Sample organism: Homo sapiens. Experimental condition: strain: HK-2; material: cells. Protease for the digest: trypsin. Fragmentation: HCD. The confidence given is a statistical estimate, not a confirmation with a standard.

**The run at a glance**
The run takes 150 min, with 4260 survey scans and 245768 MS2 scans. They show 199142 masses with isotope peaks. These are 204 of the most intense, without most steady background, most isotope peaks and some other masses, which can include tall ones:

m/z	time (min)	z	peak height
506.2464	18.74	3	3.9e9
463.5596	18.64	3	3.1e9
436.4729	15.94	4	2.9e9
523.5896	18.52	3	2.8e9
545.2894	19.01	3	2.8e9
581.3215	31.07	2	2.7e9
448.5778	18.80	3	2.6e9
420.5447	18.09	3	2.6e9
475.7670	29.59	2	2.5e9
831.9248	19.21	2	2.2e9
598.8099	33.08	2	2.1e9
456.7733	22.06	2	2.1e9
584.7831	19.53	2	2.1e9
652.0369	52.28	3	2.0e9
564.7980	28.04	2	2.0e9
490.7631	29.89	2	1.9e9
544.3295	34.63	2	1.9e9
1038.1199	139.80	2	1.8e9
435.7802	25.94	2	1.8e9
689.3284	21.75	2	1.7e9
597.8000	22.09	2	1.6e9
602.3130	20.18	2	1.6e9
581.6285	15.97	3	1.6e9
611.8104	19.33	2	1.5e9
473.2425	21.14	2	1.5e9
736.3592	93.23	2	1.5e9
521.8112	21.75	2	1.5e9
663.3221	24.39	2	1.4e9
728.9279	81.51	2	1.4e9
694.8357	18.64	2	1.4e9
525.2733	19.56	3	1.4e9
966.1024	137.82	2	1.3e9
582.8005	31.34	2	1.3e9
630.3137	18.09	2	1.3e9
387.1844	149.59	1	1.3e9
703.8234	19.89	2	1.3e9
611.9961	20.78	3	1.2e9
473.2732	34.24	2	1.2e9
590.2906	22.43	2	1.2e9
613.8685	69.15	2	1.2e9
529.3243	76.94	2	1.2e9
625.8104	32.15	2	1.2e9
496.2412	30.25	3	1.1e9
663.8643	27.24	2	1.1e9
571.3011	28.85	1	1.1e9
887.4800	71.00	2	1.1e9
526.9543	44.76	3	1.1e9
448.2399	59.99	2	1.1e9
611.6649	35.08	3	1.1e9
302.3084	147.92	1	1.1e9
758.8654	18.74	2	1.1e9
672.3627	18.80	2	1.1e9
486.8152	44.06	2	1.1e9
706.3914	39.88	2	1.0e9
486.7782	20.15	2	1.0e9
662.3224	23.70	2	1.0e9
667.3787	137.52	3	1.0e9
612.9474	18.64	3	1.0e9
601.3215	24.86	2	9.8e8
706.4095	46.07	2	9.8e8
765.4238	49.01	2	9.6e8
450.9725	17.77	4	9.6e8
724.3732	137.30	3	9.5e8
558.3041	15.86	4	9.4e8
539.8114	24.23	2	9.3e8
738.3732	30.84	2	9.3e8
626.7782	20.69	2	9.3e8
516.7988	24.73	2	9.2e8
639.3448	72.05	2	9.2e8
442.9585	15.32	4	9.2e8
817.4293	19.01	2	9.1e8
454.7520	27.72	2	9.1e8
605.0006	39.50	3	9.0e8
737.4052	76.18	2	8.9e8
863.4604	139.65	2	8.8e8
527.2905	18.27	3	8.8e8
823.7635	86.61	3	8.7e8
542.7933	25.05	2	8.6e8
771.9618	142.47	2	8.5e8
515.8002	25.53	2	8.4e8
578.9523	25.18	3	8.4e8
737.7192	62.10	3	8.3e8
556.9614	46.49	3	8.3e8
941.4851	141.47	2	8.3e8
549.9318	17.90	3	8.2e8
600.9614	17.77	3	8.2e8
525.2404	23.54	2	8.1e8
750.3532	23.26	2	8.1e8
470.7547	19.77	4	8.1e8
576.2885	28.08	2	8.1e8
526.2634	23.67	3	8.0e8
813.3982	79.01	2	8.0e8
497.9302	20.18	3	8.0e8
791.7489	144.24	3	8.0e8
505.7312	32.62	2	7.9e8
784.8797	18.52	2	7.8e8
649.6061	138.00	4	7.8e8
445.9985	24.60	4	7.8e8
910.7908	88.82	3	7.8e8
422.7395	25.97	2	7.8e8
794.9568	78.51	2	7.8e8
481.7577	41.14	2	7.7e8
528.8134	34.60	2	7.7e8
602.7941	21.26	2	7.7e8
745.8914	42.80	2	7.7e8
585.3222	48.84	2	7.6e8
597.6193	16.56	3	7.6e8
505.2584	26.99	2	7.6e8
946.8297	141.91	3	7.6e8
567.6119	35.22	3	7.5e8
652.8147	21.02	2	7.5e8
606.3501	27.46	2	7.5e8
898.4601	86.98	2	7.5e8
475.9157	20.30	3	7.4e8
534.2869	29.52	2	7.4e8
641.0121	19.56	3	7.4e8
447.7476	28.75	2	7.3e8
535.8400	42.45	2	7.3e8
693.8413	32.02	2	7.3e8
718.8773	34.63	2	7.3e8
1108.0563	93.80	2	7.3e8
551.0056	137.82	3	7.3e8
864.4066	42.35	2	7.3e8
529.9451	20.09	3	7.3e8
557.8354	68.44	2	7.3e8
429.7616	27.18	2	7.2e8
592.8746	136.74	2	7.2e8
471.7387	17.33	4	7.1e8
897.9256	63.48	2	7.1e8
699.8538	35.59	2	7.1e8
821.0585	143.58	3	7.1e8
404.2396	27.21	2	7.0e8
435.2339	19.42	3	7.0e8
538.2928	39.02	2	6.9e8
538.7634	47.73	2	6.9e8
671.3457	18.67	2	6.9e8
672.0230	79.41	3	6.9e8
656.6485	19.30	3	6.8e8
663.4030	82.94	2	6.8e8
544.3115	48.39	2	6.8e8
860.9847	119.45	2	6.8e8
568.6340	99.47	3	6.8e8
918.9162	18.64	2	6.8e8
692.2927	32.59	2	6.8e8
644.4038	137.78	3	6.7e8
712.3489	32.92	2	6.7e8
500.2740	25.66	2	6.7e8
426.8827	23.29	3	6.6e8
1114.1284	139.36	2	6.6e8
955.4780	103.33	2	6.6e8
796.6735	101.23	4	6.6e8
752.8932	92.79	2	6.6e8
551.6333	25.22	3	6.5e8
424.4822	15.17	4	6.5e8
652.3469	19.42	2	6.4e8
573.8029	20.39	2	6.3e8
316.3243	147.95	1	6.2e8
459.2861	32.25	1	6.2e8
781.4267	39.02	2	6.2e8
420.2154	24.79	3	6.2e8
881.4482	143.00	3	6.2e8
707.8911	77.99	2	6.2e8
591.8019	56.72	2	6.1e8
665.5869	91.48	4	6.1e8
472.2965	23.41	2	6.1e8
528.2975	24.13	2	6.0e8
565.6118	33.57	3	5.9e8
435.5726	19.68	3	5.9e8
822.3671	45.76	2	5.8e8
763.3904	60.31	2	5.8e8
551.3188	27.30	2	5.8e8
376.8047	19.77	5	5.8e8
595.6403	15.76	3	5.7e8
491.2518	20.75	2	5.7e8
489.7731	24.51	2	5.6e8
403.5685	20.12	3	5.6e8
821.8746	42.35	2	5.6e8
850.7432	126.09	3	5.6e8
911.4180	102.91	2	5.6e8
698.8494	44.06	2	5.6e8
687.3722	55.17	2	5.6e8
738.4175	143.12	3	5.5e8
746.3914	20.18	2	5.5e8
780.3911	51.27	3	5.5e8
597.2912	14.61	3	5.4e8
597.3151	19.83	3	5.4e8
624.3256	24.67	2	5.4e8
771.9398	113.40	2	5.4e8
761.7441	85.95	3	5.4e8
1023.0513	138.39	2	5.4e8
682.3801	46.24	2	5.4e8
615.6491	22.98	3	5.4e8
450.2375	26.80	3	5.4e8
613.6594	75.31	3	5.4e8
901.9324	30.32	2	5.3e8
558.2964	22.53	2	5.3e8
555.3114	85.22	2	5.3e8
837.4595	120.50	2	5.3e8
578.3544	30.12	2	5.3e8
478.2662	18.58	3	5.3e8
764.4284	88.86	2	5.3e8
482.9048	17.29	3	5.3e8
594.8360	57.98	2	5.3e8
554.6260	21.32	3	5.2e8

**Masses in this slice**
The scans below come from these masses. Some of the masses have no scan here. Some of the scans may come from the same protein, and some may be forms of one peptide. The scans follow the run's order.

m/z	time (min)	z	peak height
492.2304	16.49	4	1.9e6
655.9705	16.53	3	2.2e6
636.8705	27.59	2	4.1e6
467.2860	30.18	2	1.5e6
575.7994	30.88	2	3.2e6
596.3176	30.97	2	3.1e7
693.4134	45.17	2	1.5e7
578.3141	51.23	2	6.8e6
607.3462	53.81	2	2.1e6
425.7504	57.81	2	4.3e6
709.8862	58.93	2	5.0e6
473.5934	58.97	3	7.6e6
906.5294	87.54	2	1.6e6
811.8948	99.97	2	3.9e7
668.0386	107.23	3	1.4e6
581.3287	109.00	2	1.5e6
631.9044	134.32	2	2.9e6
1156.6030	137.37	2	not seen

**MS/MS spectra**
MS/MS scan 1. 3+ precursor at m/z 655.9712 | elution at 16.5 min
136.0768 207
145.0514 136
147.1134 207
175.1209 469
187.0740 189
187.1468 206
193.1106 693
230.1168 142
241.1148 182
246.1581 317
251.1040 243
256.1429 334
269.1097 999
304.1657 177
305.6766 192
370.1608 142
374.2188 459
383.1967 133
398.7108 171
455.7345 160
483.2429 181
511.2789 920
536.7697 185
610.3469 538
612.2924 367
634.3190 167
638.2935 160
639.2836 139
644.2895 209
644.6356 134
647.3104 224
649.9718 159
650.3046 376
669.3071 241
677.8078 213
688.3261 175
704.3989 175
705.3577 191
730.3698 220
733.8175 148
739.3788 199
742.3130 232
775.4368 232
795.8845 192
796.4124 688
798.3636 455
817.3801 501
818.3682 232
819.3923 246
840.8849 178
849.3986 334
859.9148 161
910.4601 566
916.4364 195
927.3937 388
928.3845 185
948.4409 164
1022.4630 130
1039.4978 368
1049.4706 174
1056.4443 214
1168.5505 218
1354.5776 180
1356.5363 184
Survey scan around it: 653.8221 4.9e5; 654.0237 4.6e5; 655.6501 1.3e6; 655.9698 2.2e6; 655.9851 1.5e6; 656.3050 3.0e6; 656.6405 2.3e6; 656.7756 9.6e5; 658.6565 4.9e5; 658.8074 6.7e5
Interpreted peaks: 175.12 (y1+); 187.07 (EG internal); 241.11 (a2+); 246.16 (y2+); 256.14 (y4++); 269.11 (b2+); 305.68 (y5++); 370.16 (b3+); 374.22 (y3+); 398.71 (y7++); 455.73 (y8++); 483.24 (b4+); 511.28 (y4+); 610.35 (y5+); 612.29 (b5+); 649.97 (precursor-H2O+++); 650.30 (precursor-NH3+++); 669.31 (b6+); 677.81 (y12++); 733.82 (y13-NH3++); 739.38 (y6+); 796.41 (y7+); 798.36 (b7+); 840.88 (y15-NH3++); 849.40 (y15++); 910.46 (y8+); 927.39 (b8+); 1022.46 (y9-NH3+); 1039.50 (y9+); 1056.44 (b9+); 1168.55 (y10+); 1356.54 (b12+)
Best match: HMTLEGEEENGEVHQAR 99%
Protein: Eukaryotic translation initiation factor 2D (EIF2D, P41214)

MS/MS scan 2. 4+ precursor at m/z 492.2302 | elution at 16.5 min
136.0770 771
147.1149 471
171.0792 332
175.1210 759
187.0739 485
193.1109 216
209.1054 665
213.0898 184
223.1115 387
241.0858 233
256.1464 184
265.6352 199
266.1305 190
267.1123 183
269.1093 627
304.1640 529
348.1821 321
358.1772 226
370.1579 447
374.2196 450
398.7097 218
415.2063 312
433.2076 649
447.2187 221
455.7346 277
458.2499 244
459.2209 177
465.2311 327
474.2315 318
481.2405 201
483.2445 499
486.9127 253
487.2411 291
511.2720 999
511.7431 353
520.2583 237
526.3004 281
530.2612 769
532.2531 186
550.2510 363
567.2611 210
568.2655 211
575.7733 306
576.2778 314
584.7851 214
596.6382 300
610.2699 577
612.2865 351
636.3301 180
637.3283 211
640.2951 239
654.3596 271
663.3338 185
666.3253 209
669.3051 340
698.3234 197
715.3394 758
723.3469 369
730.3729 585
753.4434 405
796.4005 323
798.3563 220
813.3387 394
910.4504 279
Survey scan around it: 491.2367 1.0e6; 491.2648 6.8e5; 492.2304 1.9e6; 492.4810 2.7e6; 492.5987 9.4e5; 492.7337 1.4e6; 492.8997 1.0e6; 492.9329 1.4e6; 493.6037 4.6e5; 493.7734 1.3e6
The same neutral mass as scan 1, at another charge and at about the same time. Shared peaks include scan 1's y1+, y3+, y4+, y4++, y7+, y7++, y8+ and y8++.
Interpreted peaks: 175.12 (y1+); 256.15 (y4++); 269.11 (b2+); 370.16 (b3+); 374.22 (y3+); 398.71 (y7++); 433.21 (y11+++); 447.22 (y8-NH3++); 455.73 (y8++); 465.23 (b4-H2O+); 483.24 (b4+); 511.27 (y4+); 511.74 (y9-NH3++); 520.26 (y9++); 575.77 (y10-H2O++); 576.28 (y10-H2O++ 13C); 584.79 (y10++); 610.27 (y16+++); 612.29 (b5+); 640.30 (y11-H2O++); 669.31 (b6+); 796.40 (y7+); 798.36 (b7+); 910.45 (y8+)
Best match: HMTLEGEEENGEVHQAR 99%
Protein: Eukaryotic translation initiation factor 2D (EIF2D, P41214)

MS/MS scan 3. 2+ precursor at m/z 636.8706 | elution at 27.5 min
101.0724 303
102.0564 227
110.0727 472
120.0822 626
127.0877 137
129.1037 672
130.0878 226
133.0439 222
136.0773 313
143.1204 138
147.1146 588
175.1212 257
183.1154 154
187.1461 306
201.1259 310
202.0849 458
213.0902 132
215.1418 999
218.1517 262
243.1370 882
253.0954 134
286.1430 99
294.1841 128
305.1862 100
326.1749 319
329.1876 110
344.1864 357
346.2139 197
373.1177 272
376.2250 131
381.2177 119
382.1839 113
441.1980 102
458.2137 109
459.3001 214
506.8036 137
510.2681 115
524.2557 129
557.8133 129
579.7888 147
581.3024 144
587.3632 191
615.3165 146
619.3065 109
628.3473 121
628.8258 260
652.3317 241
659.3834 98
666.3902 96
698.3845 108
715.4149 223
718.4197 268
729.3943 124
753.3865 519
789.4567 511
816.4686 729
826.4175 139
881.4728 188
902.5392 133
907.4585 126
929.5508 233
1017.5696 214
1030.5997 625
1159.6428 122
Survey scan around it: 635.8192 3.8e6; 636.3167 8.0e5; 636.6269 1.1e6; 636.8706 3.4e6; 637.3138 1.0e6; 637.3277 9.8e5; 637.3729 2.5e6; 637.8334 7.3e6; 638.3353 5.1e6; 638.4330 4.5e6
Interpreted peaks: 101.07 (imm Q); 102.06 (imm E); 129.10 (y1-H2O+); 130.09 (y1-NH3+); 147.11 (y1+); 201.13 (y2-NH3+); 215.14 (a2+); 218.15 (y2+); 243.14 (b2+); 294.18 (y5++); 326.17 (b3-H2O+); 329.19 (y3-NH3+); 344.19 (b3+); 346.21 (y3+); 459.30 (y4+); 506.80 (y9-H2O++); 587.36 (y5+); 628.35 (precursor-NH3++); 698.38 (y6-NH3+); 715.41 (y6+); 816.47 (y7+); 929.55 (y8+); 1030.60 (y9+); 1159.64 (y10+)
Best match: IETLTQQLQAK 99%
Protein: Prefoldin subunit 2 (PFDN2, Q9UHV9)

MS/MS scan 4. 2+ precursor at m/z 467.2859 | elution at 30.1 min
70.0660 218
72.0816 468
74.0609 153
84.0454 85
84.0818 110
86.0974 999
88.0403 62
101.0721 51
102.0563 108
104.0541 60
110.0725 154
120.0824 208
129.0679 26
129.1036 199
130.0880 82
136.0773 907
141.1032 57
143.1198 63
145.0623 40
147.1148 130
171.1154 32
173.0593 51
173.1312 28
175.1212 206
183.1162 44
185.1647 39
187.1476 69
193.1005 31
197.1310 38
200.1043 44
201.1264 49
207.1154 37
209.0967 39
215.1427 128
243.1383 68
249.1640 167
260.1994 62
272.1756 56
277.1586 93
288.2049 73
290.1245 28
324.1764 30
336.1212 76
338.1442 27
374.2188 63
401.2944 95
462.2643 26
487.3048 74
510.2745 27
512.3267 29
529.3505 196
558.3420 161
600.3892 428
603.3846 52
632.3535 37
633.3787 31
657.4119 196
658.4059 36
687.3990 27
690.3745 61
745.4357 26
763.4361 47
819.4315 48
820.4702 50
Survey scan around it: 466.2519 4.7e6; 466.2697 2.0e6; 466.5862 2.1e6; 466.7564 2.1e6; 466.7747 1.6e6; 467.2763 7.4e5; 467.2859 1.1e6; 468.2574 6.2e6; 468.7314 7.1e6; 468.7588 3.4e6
Interpreted peaks: 72.08 (imm V); 84.05 (imm Q-NH3); 86.10 (imm L/I); 101.07 (imm Q); 136.08 (imm Y); 143.12 (VA-CO internal); 171.12 (VA internal); 175.12 (y1+); 200.10 (AQ internal); 249.16 (a2+); 277.16 (b2+); 374.22 (y3+); 487.30 (y4+); 558.34 (y5+); 657.41 (y6+); 820.47 (y7+)
Best match: LYVALAQR 90%
Protein: Polyadenylate-binding protein 1 (PABPC1, P11940) (or a close relative)

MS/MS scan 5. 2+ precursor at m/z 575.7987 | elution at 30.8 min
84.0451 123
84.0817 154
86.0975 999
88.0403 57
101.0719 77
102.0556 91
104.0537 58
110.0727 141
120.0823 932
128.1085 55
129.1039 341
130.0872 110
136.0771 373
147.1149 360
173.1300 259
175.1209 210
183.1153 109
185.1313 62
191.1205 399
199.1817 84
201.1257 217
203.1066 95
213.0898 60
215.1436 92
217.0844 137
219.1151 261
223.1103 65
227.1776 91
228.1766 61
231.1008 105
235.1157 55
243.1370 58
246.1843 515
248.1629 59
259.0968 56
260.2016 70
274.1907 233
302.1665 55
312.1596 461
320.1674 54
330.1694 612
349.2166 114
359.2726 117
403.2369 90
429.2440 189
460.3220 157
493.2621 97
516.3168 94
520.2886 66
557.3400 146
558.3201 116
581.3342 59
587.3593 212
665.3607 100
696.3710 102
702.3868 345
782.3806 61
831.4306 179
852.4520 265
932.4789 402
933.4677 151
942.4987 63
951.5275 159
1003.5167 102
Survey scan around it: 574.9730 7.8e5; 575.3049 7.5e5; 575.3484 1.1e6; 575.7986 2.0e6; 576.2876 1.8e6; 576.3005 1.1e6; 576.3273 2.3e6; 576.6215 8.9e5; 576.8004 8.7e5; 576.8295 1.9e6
Interpreted peaks: 84.05 (imm E-H2O); 86.10 (imm L/I); 88.04 (imm D); 102.06 (imm E); 120.08 (imm F); 175.12 (y1+); 191.12 (a2+); 219.12 (b2+); 274.19 (y2+); 320.17 (b3+); 403.24 (y3+); 493.26 (y9-H2O++); 516.32 (y4+); 587.36 (y5+); 702.39 (y6+); 831.43 (y7+); 932.48 (y8+); 1003.52 (y9+)
Best match: FATEDALEVR 99%
Protein: Unconventional myosin-Ic (MYO1C, O00159)

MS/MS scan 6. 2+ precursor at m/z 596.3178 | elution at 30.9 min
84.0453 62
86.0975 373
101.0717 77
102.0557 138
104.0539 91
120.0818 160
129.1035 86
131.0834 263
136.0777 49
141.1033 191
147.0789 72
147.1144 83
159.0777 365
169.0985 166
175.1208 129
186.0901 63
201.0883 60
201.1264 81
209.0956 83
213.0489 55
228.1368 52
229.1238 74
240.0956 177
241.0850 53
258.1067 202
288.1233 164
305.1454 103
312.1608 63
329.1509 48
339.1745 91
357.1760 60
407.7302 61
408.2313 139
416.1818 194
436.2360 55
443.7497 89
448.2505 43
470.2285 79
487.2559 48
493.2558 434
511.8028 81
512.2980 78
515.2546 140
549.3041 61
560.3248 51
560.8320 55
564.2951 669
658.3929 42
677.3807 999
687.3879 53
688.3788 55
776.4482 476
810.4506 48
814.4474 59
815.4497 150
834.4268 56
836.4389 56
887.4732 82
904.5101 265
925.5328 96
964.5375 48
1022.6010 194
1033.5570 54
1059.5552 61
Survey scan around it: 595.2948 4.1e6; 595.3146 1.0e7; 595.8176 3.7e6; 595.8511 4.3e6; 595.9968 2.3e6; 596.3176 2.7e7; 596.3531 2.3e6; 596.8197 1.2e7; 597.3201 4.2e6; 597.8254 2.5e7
Interpreted peaks: 84.05 (imm E-H2O); 86.10 (imm L/I); 101.07 (imm Q); 102.06 (imm E); 120.08 (imm F); 131.08 (a2+); 159.08 (b2+); 175.12 (y1+); 201.09 (AE internal); 228.14 (QV internal); 288.12 (b3+); 329.15 (AEQ internal); 416.18 (b4+); 436.24 (y3+); 487.26 (a5+); 493.26 (y4+); 515.25 (b5+); 564.30 (y5+); 677.38 (y6+); 776.45 (y7+); 887.47 (y8-NH3+); 904.51 (y8+); 1033.56 (y9+)
Best match: SAEQVIAGFNR 99%
Protein: Prefoldin subunit 2 (PFDN2, Q9UHV9)

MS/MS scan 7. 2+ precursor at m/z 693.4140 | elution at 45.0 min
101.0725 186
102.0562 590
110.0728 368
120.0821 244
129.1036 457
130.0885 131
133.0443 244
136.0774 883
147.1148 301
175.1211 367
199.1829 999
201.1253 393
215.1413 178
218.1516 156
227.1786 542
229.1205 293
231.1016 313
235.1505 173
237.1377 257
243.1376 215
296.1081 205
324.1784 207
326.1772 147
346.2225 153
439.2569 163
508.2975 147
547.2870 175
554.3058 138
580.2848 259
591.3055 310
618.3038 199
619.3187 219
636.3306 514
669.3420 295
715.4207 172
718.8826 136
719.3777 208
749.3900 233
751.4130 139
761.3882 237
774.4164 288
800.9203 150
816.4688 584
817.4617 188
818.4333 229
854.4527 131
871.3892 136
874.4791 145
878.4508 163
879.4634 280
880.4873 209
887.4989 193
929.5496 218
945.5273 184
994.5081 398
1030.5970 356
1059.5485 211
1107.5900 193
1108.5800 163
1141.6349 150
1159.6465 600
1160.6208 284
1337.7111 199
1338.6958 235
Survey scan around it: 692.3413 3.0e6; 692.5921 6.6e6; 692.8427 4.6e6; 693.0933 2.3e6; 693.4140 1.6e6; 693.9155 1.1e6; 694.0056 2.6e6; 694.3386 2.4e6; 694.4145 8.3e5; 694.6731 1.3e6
Compared with scan 3, the neutral mass is about 113.09 Da heavier. Shared peaks include scan 3's y1+, y2+, y6+, y7+, y8+, y9+ and y10+.
Interpreted peaks: 101.07 (imm Q); 102.06 (imm E); 129.10 (y1-H2O+); 130.09 (y1-NH3+); 147.11 (y1+); 199.18 (a2+); 201.13 (y2-NH3+); 218.15 (y2+); 227.18 (b2+); 439.26 (b4-H2O+); 715.42 (y6+); 816.47 (y7+); 929.55 (y8+); 1030.60 (y9+); 1141.63 (y10-H2O+); 1159.65 (y10+)
Best match: IIETLTQQLQAK 99%
Protein: Prefoldin subunit 2 (PFDN2, Q9UHV9)
Likely also present: VHSPSGALEEC[Carbamidomethyl]YVTEIDQDKYAVR [z=4] - 175.12 (y1+); 237.14 (b2+); 508.30 (y4+); 878.45 (b9+); 994.51 (y8+); 1107.59 (y9+)

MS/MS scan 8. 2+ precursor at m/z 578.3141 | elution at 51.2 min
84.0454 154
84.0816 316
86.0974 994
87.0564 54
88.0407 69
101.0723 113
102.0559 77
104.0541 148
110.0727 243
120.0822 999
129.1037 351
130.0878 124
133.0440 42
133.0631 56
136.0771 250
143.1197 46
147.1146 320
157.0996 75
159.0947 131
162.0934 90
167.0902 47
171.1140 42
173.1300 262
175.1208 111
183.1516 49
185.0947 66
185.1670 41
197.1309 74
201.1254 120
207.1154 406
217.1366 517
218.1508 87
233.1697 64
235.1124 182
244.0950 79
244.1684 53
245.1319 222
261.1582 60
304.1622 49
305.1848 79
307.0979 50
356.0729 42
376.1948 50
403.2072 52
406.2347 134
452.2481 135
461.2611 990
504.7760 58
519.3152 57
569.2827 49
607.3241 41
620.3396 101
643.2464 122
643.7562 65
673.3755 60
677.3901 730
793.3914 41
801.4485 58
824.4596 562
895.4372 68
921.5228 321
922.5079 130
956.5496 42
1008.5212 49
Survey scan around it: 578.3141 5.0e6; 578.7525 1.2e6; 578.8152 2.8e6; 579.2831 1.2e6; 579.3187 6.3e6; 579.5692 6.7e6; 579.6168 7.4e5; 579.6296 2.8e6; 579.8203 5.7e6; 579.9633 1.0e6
Interpreted peaks: 84.08 (imm K-NH3); 86.10 (imm L/I); 120.08 (imm F); 129.10 (y1-H2O+); 130.09 (y1-NH3+); 147.11 (y1+); 157.10 (SP-CO internal); 185.09 (SP internal); 201.13 (y2-NH3+); 207.12 (a2+); 217.14 (PF-CO internal); 218.15 (y2+); 235.11 (b2+); 245.13 (PF internal); 305.18 (y3+); 406.23 (y4+); 452.25 (y9-H2O++); 461.26 (y9++); 504.78 (y10++); 519.32 (y5+); 677.39 (y7+); 824.46 (y8+); 921.52 (y9+)
Best match: FSPFGTITSAK 99%
Protein: Polyadenylate-binding protein 1 (PABPC1, P11940) (or a close relative)

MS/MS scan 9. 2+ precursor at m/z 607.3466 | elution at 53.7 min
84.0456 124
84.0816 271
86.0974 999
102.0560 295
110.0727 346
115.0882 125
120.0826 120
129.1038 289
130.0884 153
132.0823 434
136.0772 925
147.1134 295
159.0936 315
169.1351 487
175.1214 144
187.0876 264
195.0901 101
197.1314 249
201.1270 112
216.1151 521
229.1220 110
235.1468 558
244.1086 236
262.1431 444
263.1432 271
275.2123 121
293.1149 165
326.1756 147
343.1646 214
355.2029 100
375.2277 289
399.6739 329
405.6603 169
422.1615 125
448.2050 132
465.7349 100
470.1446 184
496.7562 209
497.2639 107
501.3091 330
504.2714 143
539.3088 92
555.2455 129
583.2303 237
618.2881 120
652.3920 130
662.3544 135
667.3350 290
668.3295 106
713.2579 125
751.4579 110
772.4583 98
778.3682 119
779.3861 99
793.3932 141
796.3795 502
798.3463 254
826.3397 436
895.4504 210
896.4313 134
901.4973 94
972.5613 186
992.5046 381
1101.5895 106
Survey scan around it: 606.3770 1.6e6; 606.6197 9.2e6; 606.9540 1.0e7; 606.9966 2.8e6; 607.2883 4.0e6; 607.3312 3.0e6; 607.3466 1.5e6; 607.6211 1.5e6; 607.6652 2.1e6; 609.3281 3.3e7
Interpreted peaks: 84.05 (imm Q-NH3); 86.10 (imm L/I); 110.07 (imm H); 120.08 (imm F); 175.12 (y1+); 539.31 (y4+); 652.39 (y5+); 751.46 (y6+)
Best match: DSLFVLHVQR 45%; alternatively GVRGRELGGQGK 5%
Another sequence also explains some of the peaks.
Protein: Unconventional myosin-Ic (MYO1C, O00159), if the peptide is right

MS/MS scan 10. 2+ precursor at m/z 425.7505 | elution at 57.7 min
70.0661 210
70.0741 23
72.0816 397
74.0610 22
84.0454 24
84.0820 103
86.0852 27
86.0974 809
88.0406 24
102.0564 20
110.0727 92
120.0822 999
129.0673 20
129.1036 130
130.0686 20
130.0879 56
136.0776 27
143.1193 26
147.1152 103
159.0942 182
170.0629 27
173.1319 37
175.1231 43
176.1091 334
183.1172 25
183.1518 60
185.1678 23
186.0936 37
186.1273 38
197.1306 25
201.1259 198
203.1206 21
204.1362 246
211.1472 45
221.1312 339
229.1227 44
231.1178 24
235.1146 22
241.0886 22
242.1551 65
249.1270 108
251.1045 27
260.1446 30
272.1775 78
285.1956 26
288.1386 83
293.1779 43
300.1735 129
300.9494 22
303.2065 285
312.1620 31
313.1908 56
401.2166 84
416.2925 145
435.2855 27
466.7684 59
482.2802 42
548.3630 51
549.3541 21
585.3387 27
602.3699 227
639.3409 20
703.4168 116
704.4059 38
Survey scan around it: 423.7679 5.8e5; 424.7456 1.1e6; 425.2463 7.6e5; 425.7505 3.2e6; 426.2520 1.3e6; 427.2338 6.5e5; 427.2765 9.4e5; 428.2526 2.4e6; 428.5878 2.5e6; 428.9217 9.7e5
Interpreted peaks: 72.08 (imm V); 74.06 (imm T); 84.08 (imm K-NH3); 86.10 (imm L/I); 120.08 (imm F); 129.10 (y1-H2O+); 130.09 (y1-NH3+); 147.12 (y1+); 159.09 (imm W); 186.13 (y2-H2O+); 204.14 (y2+); 221.13 (a2+); 231.12 (b2-H2O+); 249.13 (b2+); 260.14 (TW-CO internal); 272.18 (WL-CO internal); 285.20 (y3-H2O+); 288.14 (TW internal); 293.18 (y5-NH3++); 300.17 (WL internal); 303.21 (y3+); 416.29 (y4+); 585.34 (y5-NH3+); 602.37 (y5+); 703.42 (y6+)
Best match: FTWLVGK 99%
Protein: Unconventional myosin-Ic (MYO1C, O00159)

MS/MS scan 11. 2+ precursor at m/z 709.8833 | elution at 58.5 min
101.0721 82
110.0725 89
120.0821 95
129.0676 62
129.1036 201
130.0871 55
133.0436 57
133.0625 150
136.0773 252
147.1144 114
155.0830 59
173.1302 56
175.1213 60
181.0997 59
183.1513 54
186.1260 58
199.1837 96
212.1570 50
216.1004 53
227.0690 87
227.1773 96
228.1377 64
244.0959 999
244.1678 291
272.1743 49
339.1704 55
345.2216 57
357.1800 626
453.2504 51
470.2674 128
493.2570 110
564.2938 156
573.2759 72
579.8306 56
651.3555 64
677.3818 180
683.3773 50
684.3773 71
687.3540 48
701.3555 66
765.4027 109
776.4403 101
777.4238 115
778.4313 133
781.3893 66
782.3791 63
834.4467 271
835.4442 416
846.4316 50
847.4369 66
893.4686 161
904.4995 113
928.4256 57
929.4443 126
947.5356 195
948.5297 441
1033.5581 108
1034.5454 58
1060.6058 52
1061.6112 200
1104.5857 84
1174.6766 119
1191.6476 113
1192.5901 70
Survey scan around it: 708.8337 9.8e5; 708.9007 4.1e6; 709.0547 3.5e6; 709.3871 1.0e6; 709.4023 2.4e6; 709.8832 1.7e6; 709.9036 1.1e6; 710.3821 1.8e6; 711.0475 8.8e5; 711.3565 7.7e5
Relative to scan 6, this peptide measures about 227.13 Da heavier. The peaks in common include that scan's y1+, y4+, y5+, y6+, y7+, y8+ and y9+.
Interpreted peaks: 101.07 (a2+); 120.08 (imm F); 129.07 (b2+); 175.12 (y1+); 228.14 (b3+); 493.26 (y4+); 564.29 (y5+); 677.38 (y6+); 701.36 (precursor-NH3++); 776.44 (y7+); 904.50 (y8+); 1033.56 (y9+); 1104.59 (y10+); 1191.65 (y11+)
Best match: GAVSAEQVIAGFNR 99%
Protein: Prefoldin subunit 2 (PFDN2, Q9UHV9)
Likely also present: DQLLLGPTYATPK [z=2] - 147.11 (y1+); 244.10 (b2+); 244.17 (y2+); 357.18 (b3+); 470.27 (b4+); 777.42 (y7+); 834.45 (y8+); 947.54 (y9+)

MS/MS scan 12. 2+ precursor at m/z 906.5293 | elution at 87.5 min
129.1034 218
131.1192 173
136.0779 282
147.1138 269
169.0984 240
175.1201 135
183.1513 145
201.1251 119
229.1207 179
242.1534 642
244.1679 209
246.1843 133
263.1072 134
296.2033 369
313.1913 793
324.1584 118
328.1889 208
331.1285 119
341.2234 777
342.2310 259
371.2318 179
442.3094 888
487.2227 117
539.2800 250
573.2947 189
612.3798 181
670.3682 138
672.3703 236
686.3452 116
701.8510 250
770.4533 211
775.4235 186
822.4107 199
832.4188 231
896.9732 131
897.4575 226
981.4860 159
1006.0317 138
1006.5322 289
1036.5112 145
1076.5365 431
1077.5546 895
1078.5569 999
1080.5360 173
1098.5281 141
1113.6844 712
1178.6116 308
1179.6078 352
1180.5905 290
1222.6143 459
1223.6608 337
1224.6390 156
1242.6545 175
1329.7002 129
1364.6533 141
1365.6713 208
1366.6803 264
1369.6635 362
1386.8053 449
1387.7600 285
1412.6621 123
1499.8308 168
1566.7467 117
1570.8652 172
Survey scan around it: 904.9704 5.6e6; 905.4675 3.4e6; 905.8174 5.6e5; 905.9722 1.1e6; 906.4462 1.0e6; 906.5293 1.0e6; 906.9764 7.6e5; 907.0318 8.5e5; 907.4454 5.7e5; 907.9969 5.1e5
Interpreted peaks: 129.10 (y1-H2O+); 136.08 (imm Y); 147.11 (y1+); 242.15 (b2+); 246.18 (y2+); 296.20 (VPV internal); 313.19 (b3+); 442.31 (y4+); 1113.68 (y10+); 1386.81 (y13+)
Best match: LQALGSEPIQYAVPVVK 75%
Protein: Unconventional myosin-Ic (MYO1C, O00159), if the peptide is right

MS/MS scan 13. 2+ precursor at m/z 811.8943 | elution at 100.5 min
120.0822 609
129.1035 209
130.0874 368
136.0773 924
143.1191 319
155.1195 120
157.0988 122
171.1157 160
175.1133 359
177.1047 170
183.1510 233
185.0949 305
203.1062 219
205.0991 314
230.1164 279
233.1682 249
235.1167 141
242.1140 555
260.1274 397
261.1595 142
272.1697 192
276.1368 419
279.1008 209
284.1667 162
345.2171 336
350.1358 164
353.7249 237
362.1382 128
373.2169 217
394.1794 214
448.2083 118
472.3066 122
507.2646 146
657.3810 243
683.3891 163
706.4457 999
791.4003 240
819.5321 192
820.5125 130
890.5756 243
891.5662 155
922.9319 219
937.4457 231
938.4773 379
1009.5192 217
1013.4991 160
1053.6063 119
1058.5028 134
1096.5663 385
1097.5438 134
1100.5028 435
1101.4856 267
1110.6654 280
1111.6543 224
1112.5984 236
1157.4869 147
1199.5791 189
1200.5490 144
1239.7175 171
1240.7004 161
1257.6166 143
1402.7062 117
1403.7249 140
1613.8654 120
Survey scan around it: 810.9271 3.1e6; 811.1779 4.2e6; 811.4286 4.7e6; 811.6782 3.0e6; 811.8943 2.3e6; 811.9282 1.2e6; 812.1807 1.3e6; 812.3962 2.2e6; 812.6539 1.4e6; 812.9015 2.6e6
Interpreted peaks: 120.08 (imm F); 129.10 (y1-H2O+); 130.09 (y1-NH3+); 136.08 (imm Y); 276.14 (AFG internal); 279.10 (b2+); 362.14 (b3-H2O+); 394.18 (y3+); 507.26 (y4+); 791.40 (y7+); 938.48 (y8+); 1009.52 (y9+); 1096.57 (y10+)
Best match: YDTFSAFGNILSC[Carbamidomethyl]K 99%
Protein: Polyadenylate-binding protein 1 (PABPC1, P11940) (or a close relative)

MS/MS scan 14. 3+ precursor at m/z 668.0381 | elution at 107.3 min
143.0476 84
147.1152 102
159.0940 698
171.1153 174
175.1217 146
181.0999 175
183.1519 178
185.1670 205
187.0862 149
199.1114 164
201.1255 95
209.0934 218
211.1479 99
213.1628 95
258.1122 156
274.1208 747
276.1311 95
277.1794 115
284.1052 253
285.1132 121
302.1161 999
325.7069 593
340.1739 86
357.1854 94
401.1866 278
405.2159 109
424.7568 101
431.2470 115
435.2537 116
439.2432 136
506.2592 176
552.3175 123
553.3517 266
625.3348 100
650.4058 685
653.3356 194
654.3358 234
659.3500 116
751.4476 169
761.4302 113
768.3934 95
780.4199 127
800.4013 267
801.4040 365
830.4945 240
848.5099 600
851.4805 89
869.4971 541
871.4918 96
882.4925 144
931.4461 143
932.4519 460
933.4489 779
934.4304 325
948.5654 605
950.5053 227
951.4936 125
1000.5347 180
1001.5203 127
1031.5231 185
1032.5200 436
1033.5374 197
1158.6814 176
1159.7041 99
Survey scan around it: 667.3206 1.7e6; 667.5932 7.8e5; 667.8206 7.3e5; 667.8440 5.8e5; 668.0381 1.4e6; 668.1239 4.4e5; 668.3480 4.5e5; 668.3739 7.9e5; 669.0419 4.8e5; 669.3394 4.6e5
Interpreted peaks: 159.09 (imm W); 175.12 (y1+); 183.15 (a2+); 211.15 (b2+); 277.18 (y5++); 325.71 (y6++); 424.76 (y8++); 552.32 (b5+); 553.35 (y5+); 650.41 (y6+); 751.45 (y7+); 830.49 (y8-H2O+); 848.51 (y8+); 950.51 (b9-H2O+); 951.49 (b9-NH3+)
Best match: LPQNVLDTSWPTPPPALR 90%
Protein: Unconventional myosin-Ic (MYO1C, O00159)

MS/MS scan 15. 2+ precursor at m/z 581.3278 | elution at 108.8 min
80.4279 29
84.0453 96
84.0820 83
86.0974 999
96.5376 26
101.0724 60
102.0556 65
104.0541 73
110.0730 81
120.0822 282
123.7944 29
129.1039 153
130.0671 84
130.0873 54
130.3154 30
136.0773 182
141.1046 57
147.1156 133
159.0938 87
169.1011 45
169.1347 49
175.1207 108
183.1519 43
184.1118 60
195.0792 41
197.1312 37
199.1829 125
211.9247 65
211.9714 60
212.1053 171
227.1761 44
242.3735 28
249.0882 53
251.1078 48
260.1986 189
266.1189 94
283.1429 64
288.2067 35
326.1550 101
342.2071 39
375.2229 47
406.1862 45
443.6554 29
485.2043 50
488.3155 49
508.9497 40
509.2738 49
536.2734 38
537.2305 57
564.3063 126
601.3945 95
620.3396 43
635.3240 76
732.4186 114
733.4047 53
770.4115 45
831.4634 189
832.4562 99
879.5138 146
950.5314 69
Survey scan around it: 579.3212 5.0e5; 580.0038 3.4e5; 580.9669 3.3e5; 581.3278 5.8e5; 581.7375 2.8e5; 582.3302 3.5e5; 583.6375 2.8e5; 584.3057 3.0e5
Interpreted peaks: 84.08 (imm K-NH3); 86.10 (imm L/I); 104.05 (imm M); 120.08 (imm F); 129.10 (y1-H2O+); 130.09 (y1-NH3+); 147.12 (y1+); 184.11 (a2+); 195.08 (b2-NH3+); 199.18 (LL-CO internal); 212.11 (b2+); 227.18 (LL internal); 260.20 (y2+); 266.12 (b3-NH3+); 283.14 (b3+); 342.21 (LLD internal); 375.22 (y3+); 488.32 (y4+); 601.39 (y5+); 732.42 (y6+); 770.41 (b7-NH3+); 879.51 (y7+); 950.53 (y8+)
Best match: NPAFMLLDLK 99%
Protein: Lipoamide acyltransferase component of branched-chain alpha-keto acid dehydrogenase complex, mitochondrial (DBT, P11182)

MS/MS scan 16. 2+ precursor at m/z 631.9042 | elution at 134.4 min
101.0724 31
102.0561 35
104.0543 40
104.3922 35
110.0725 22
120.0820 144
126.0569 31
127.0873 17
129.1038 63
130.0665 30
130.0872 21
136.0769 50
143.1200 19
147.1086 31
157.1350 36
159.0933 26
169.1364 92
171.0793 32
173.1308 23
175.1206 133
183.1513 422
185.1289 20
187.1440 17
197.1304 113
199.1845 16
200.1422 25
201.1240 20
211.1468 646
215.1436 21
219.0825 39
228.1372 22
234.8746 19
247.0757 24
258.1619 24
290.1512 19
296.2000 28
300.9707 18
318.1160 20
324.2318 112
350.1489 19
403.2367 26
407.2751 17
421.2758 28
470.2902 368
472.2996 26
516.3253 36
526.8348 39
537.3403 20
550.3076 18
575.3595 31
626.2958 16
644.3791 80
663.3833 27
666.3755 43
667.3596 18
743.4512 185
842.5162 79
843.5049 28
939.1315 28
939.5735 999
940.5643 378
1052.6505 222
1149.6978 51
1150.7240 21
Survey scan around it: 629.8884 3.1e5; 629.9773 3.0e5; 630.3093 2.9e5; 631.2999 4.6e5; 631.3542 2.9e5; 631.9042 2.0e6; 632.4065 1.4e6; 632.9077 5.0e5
Interpreted peaks: 101.07 (imm Q); 169.14 (PV-CO internal); 175.12 (y1+); 183.15 (a2+); 197.13 (PV internal); 200.14 (VQ-CO internal); 211.15 (b2+); 228.14 (VQ internal); 290.15 (y2+); 296.20 (PVV internal); 324.23 (b3+); 403.24 (y3+); 470.29 (y8++); 516.33 (y4+); 526.83 (y9++); 575.36 (y10++); 644.38 (y5+); 743.45 (y6+); 842.52 (y7+); 939.57 (y8+); 1052.65 (y9+); 1149.70 (y10+)
Best match: LPLPVVQLLDR 99%
Protein: All-trans-retinol 13,14-reductase (RETSAT, Q6NUM9)

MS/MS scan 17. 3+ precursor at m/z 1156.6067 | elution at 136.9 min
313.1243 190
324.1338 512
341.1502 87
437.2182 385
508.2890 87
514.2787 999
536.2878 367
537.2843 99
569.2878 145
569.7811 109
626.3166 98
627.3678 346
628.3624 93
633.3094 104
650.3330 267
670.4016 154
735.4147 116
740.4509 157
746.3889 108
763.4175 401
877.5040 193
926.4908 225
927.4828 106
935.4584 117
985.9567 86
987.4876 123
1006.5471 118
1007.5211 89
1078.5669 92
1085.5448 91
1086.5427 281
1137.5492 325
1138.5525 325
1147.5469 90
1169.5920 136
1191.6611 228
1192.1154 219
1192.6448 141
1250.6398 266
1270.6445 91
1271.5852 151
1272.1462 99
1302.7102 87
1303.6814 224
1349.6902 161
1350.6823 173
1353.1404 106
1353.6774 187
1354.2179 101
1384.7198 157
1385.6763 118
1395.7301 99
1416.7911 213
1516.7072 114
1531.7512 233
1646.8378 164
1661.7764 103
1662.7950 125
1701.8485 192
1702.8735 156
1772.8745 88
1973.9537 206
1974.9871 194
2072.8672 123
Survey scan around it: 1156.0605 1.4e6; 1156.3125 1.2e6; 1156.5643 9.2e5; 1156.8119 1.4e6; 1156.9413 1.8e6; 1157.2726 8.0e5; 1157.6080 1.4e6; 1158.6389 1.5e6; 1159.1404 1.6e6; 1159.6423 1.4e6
Interpreted peaks: 324.13 (b3+); 437.22 (b4+); 508.29 (a5+); 514.28 (y5+); 536.29 (b5+); 627.37 (y6+); 633.31 (b6-NH3+); 650.33 (b6+); 740.45 (y7+); 746.39 (b7-NH3+); 763.42 (b7+); 877.50 (y8+); 926.49 (b8+); 935.46 (y17-NH3++); 987.49 (y18++); 1006.55 (y9+); 1086.54 (y20++); 1169.59 (y10+); 1191.66 (y22++); 1270.64 (y11+); 1384.72 (y12+); 1395.73 (b12+); 1531.75 (y13+); 1701.85 (y15+); 1772.87 (y16+); 1973.95 (y18+)
Best match: GHELVNIYC[Carbamidomethyl]PIVVSNAGLFNTYEHLLPGNAR 99%
Protein: All-trans-retinol 13,14-reductase (RETSAT, Q6NUM9)

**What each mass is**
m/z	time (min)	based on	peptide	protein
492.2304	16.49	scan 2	HMTLEGEEENGEVHQAR	EIF2D
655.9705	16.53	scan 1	HMTLEGEEENGEVHQAR	EIF2D
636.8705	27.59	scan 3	IETLTQQLQAK	PFDN2
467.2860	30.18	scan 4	LYVALAQR	PABPC1 (or a close relative)
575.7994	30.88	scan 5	FATEDALEVR	MYO1C
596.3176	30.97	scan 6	SAEQVIAGFNR	PFDN2
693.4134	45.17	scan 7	IIETLTQQLQAK	PFDN2
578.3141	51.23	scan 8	FSPFGTITSAK	PABPC1 (or a close relative)
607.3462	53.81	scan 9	DSLFVLHVQR (only a guess)	MYO1C, if the peptide is right
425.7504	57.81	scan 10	FTWLVGK	MYO1C
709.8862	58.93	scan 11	GAVSAEQVIAGFNR	PFDN2
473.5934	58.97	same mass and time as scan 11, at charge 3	GAVSAEQVIAGFNR	PFDN2
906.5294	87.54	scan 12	LQALGSEPIQYAVPVVK (uncertain)	MYO1C, if the peptide is right
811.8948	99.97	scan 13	YDTFSAFGNILSC[Carbamidomethyl]K	PABPC1 (or a close relative)
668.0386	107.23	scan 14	LPQNVLDTSWPTPPPALR	MYO1C
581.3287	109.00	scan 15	NPAFMLLDLK	DBT
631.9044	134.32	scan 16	LPLPVVQLLDR	RETSAT
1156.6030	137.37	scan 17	GHELVNIYC[Carbamidomethyl]PIVVSNAGLFNTYEHLLPGNAR	RETSAT

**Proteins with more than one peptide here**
- Scans 3, 6, 7 and 11: 4 peptides of Prefoldin subunit 2 (PFDN2, Q9UHV9). These scans cover residues 19-32 and 100-111 of its 154 residues.
- Scans 4, 8 and 13: 3 peptides of Polyadenylate-binding protein 1 (PABPC1, P11940). These scans cover residues 116-129, 314-324 and 363-370 of its 636 residues. Each could also come from a close relative.
- Scans 5, 10 and 14: 3 peptides of Unconventional myosin-Ic (MYO1C, O00159). These scans cover residues 390-396, 724-733 and 824-841 of its 1063 residues. Scans 9 and 12 may belong here too.
- Scans 16 and 17: 2 peptides of All-trans-retinol 13,14-reductase (RETSAT, Q6NUM9). These scans cover residues 214-224 and 339-369 of its 610 residues.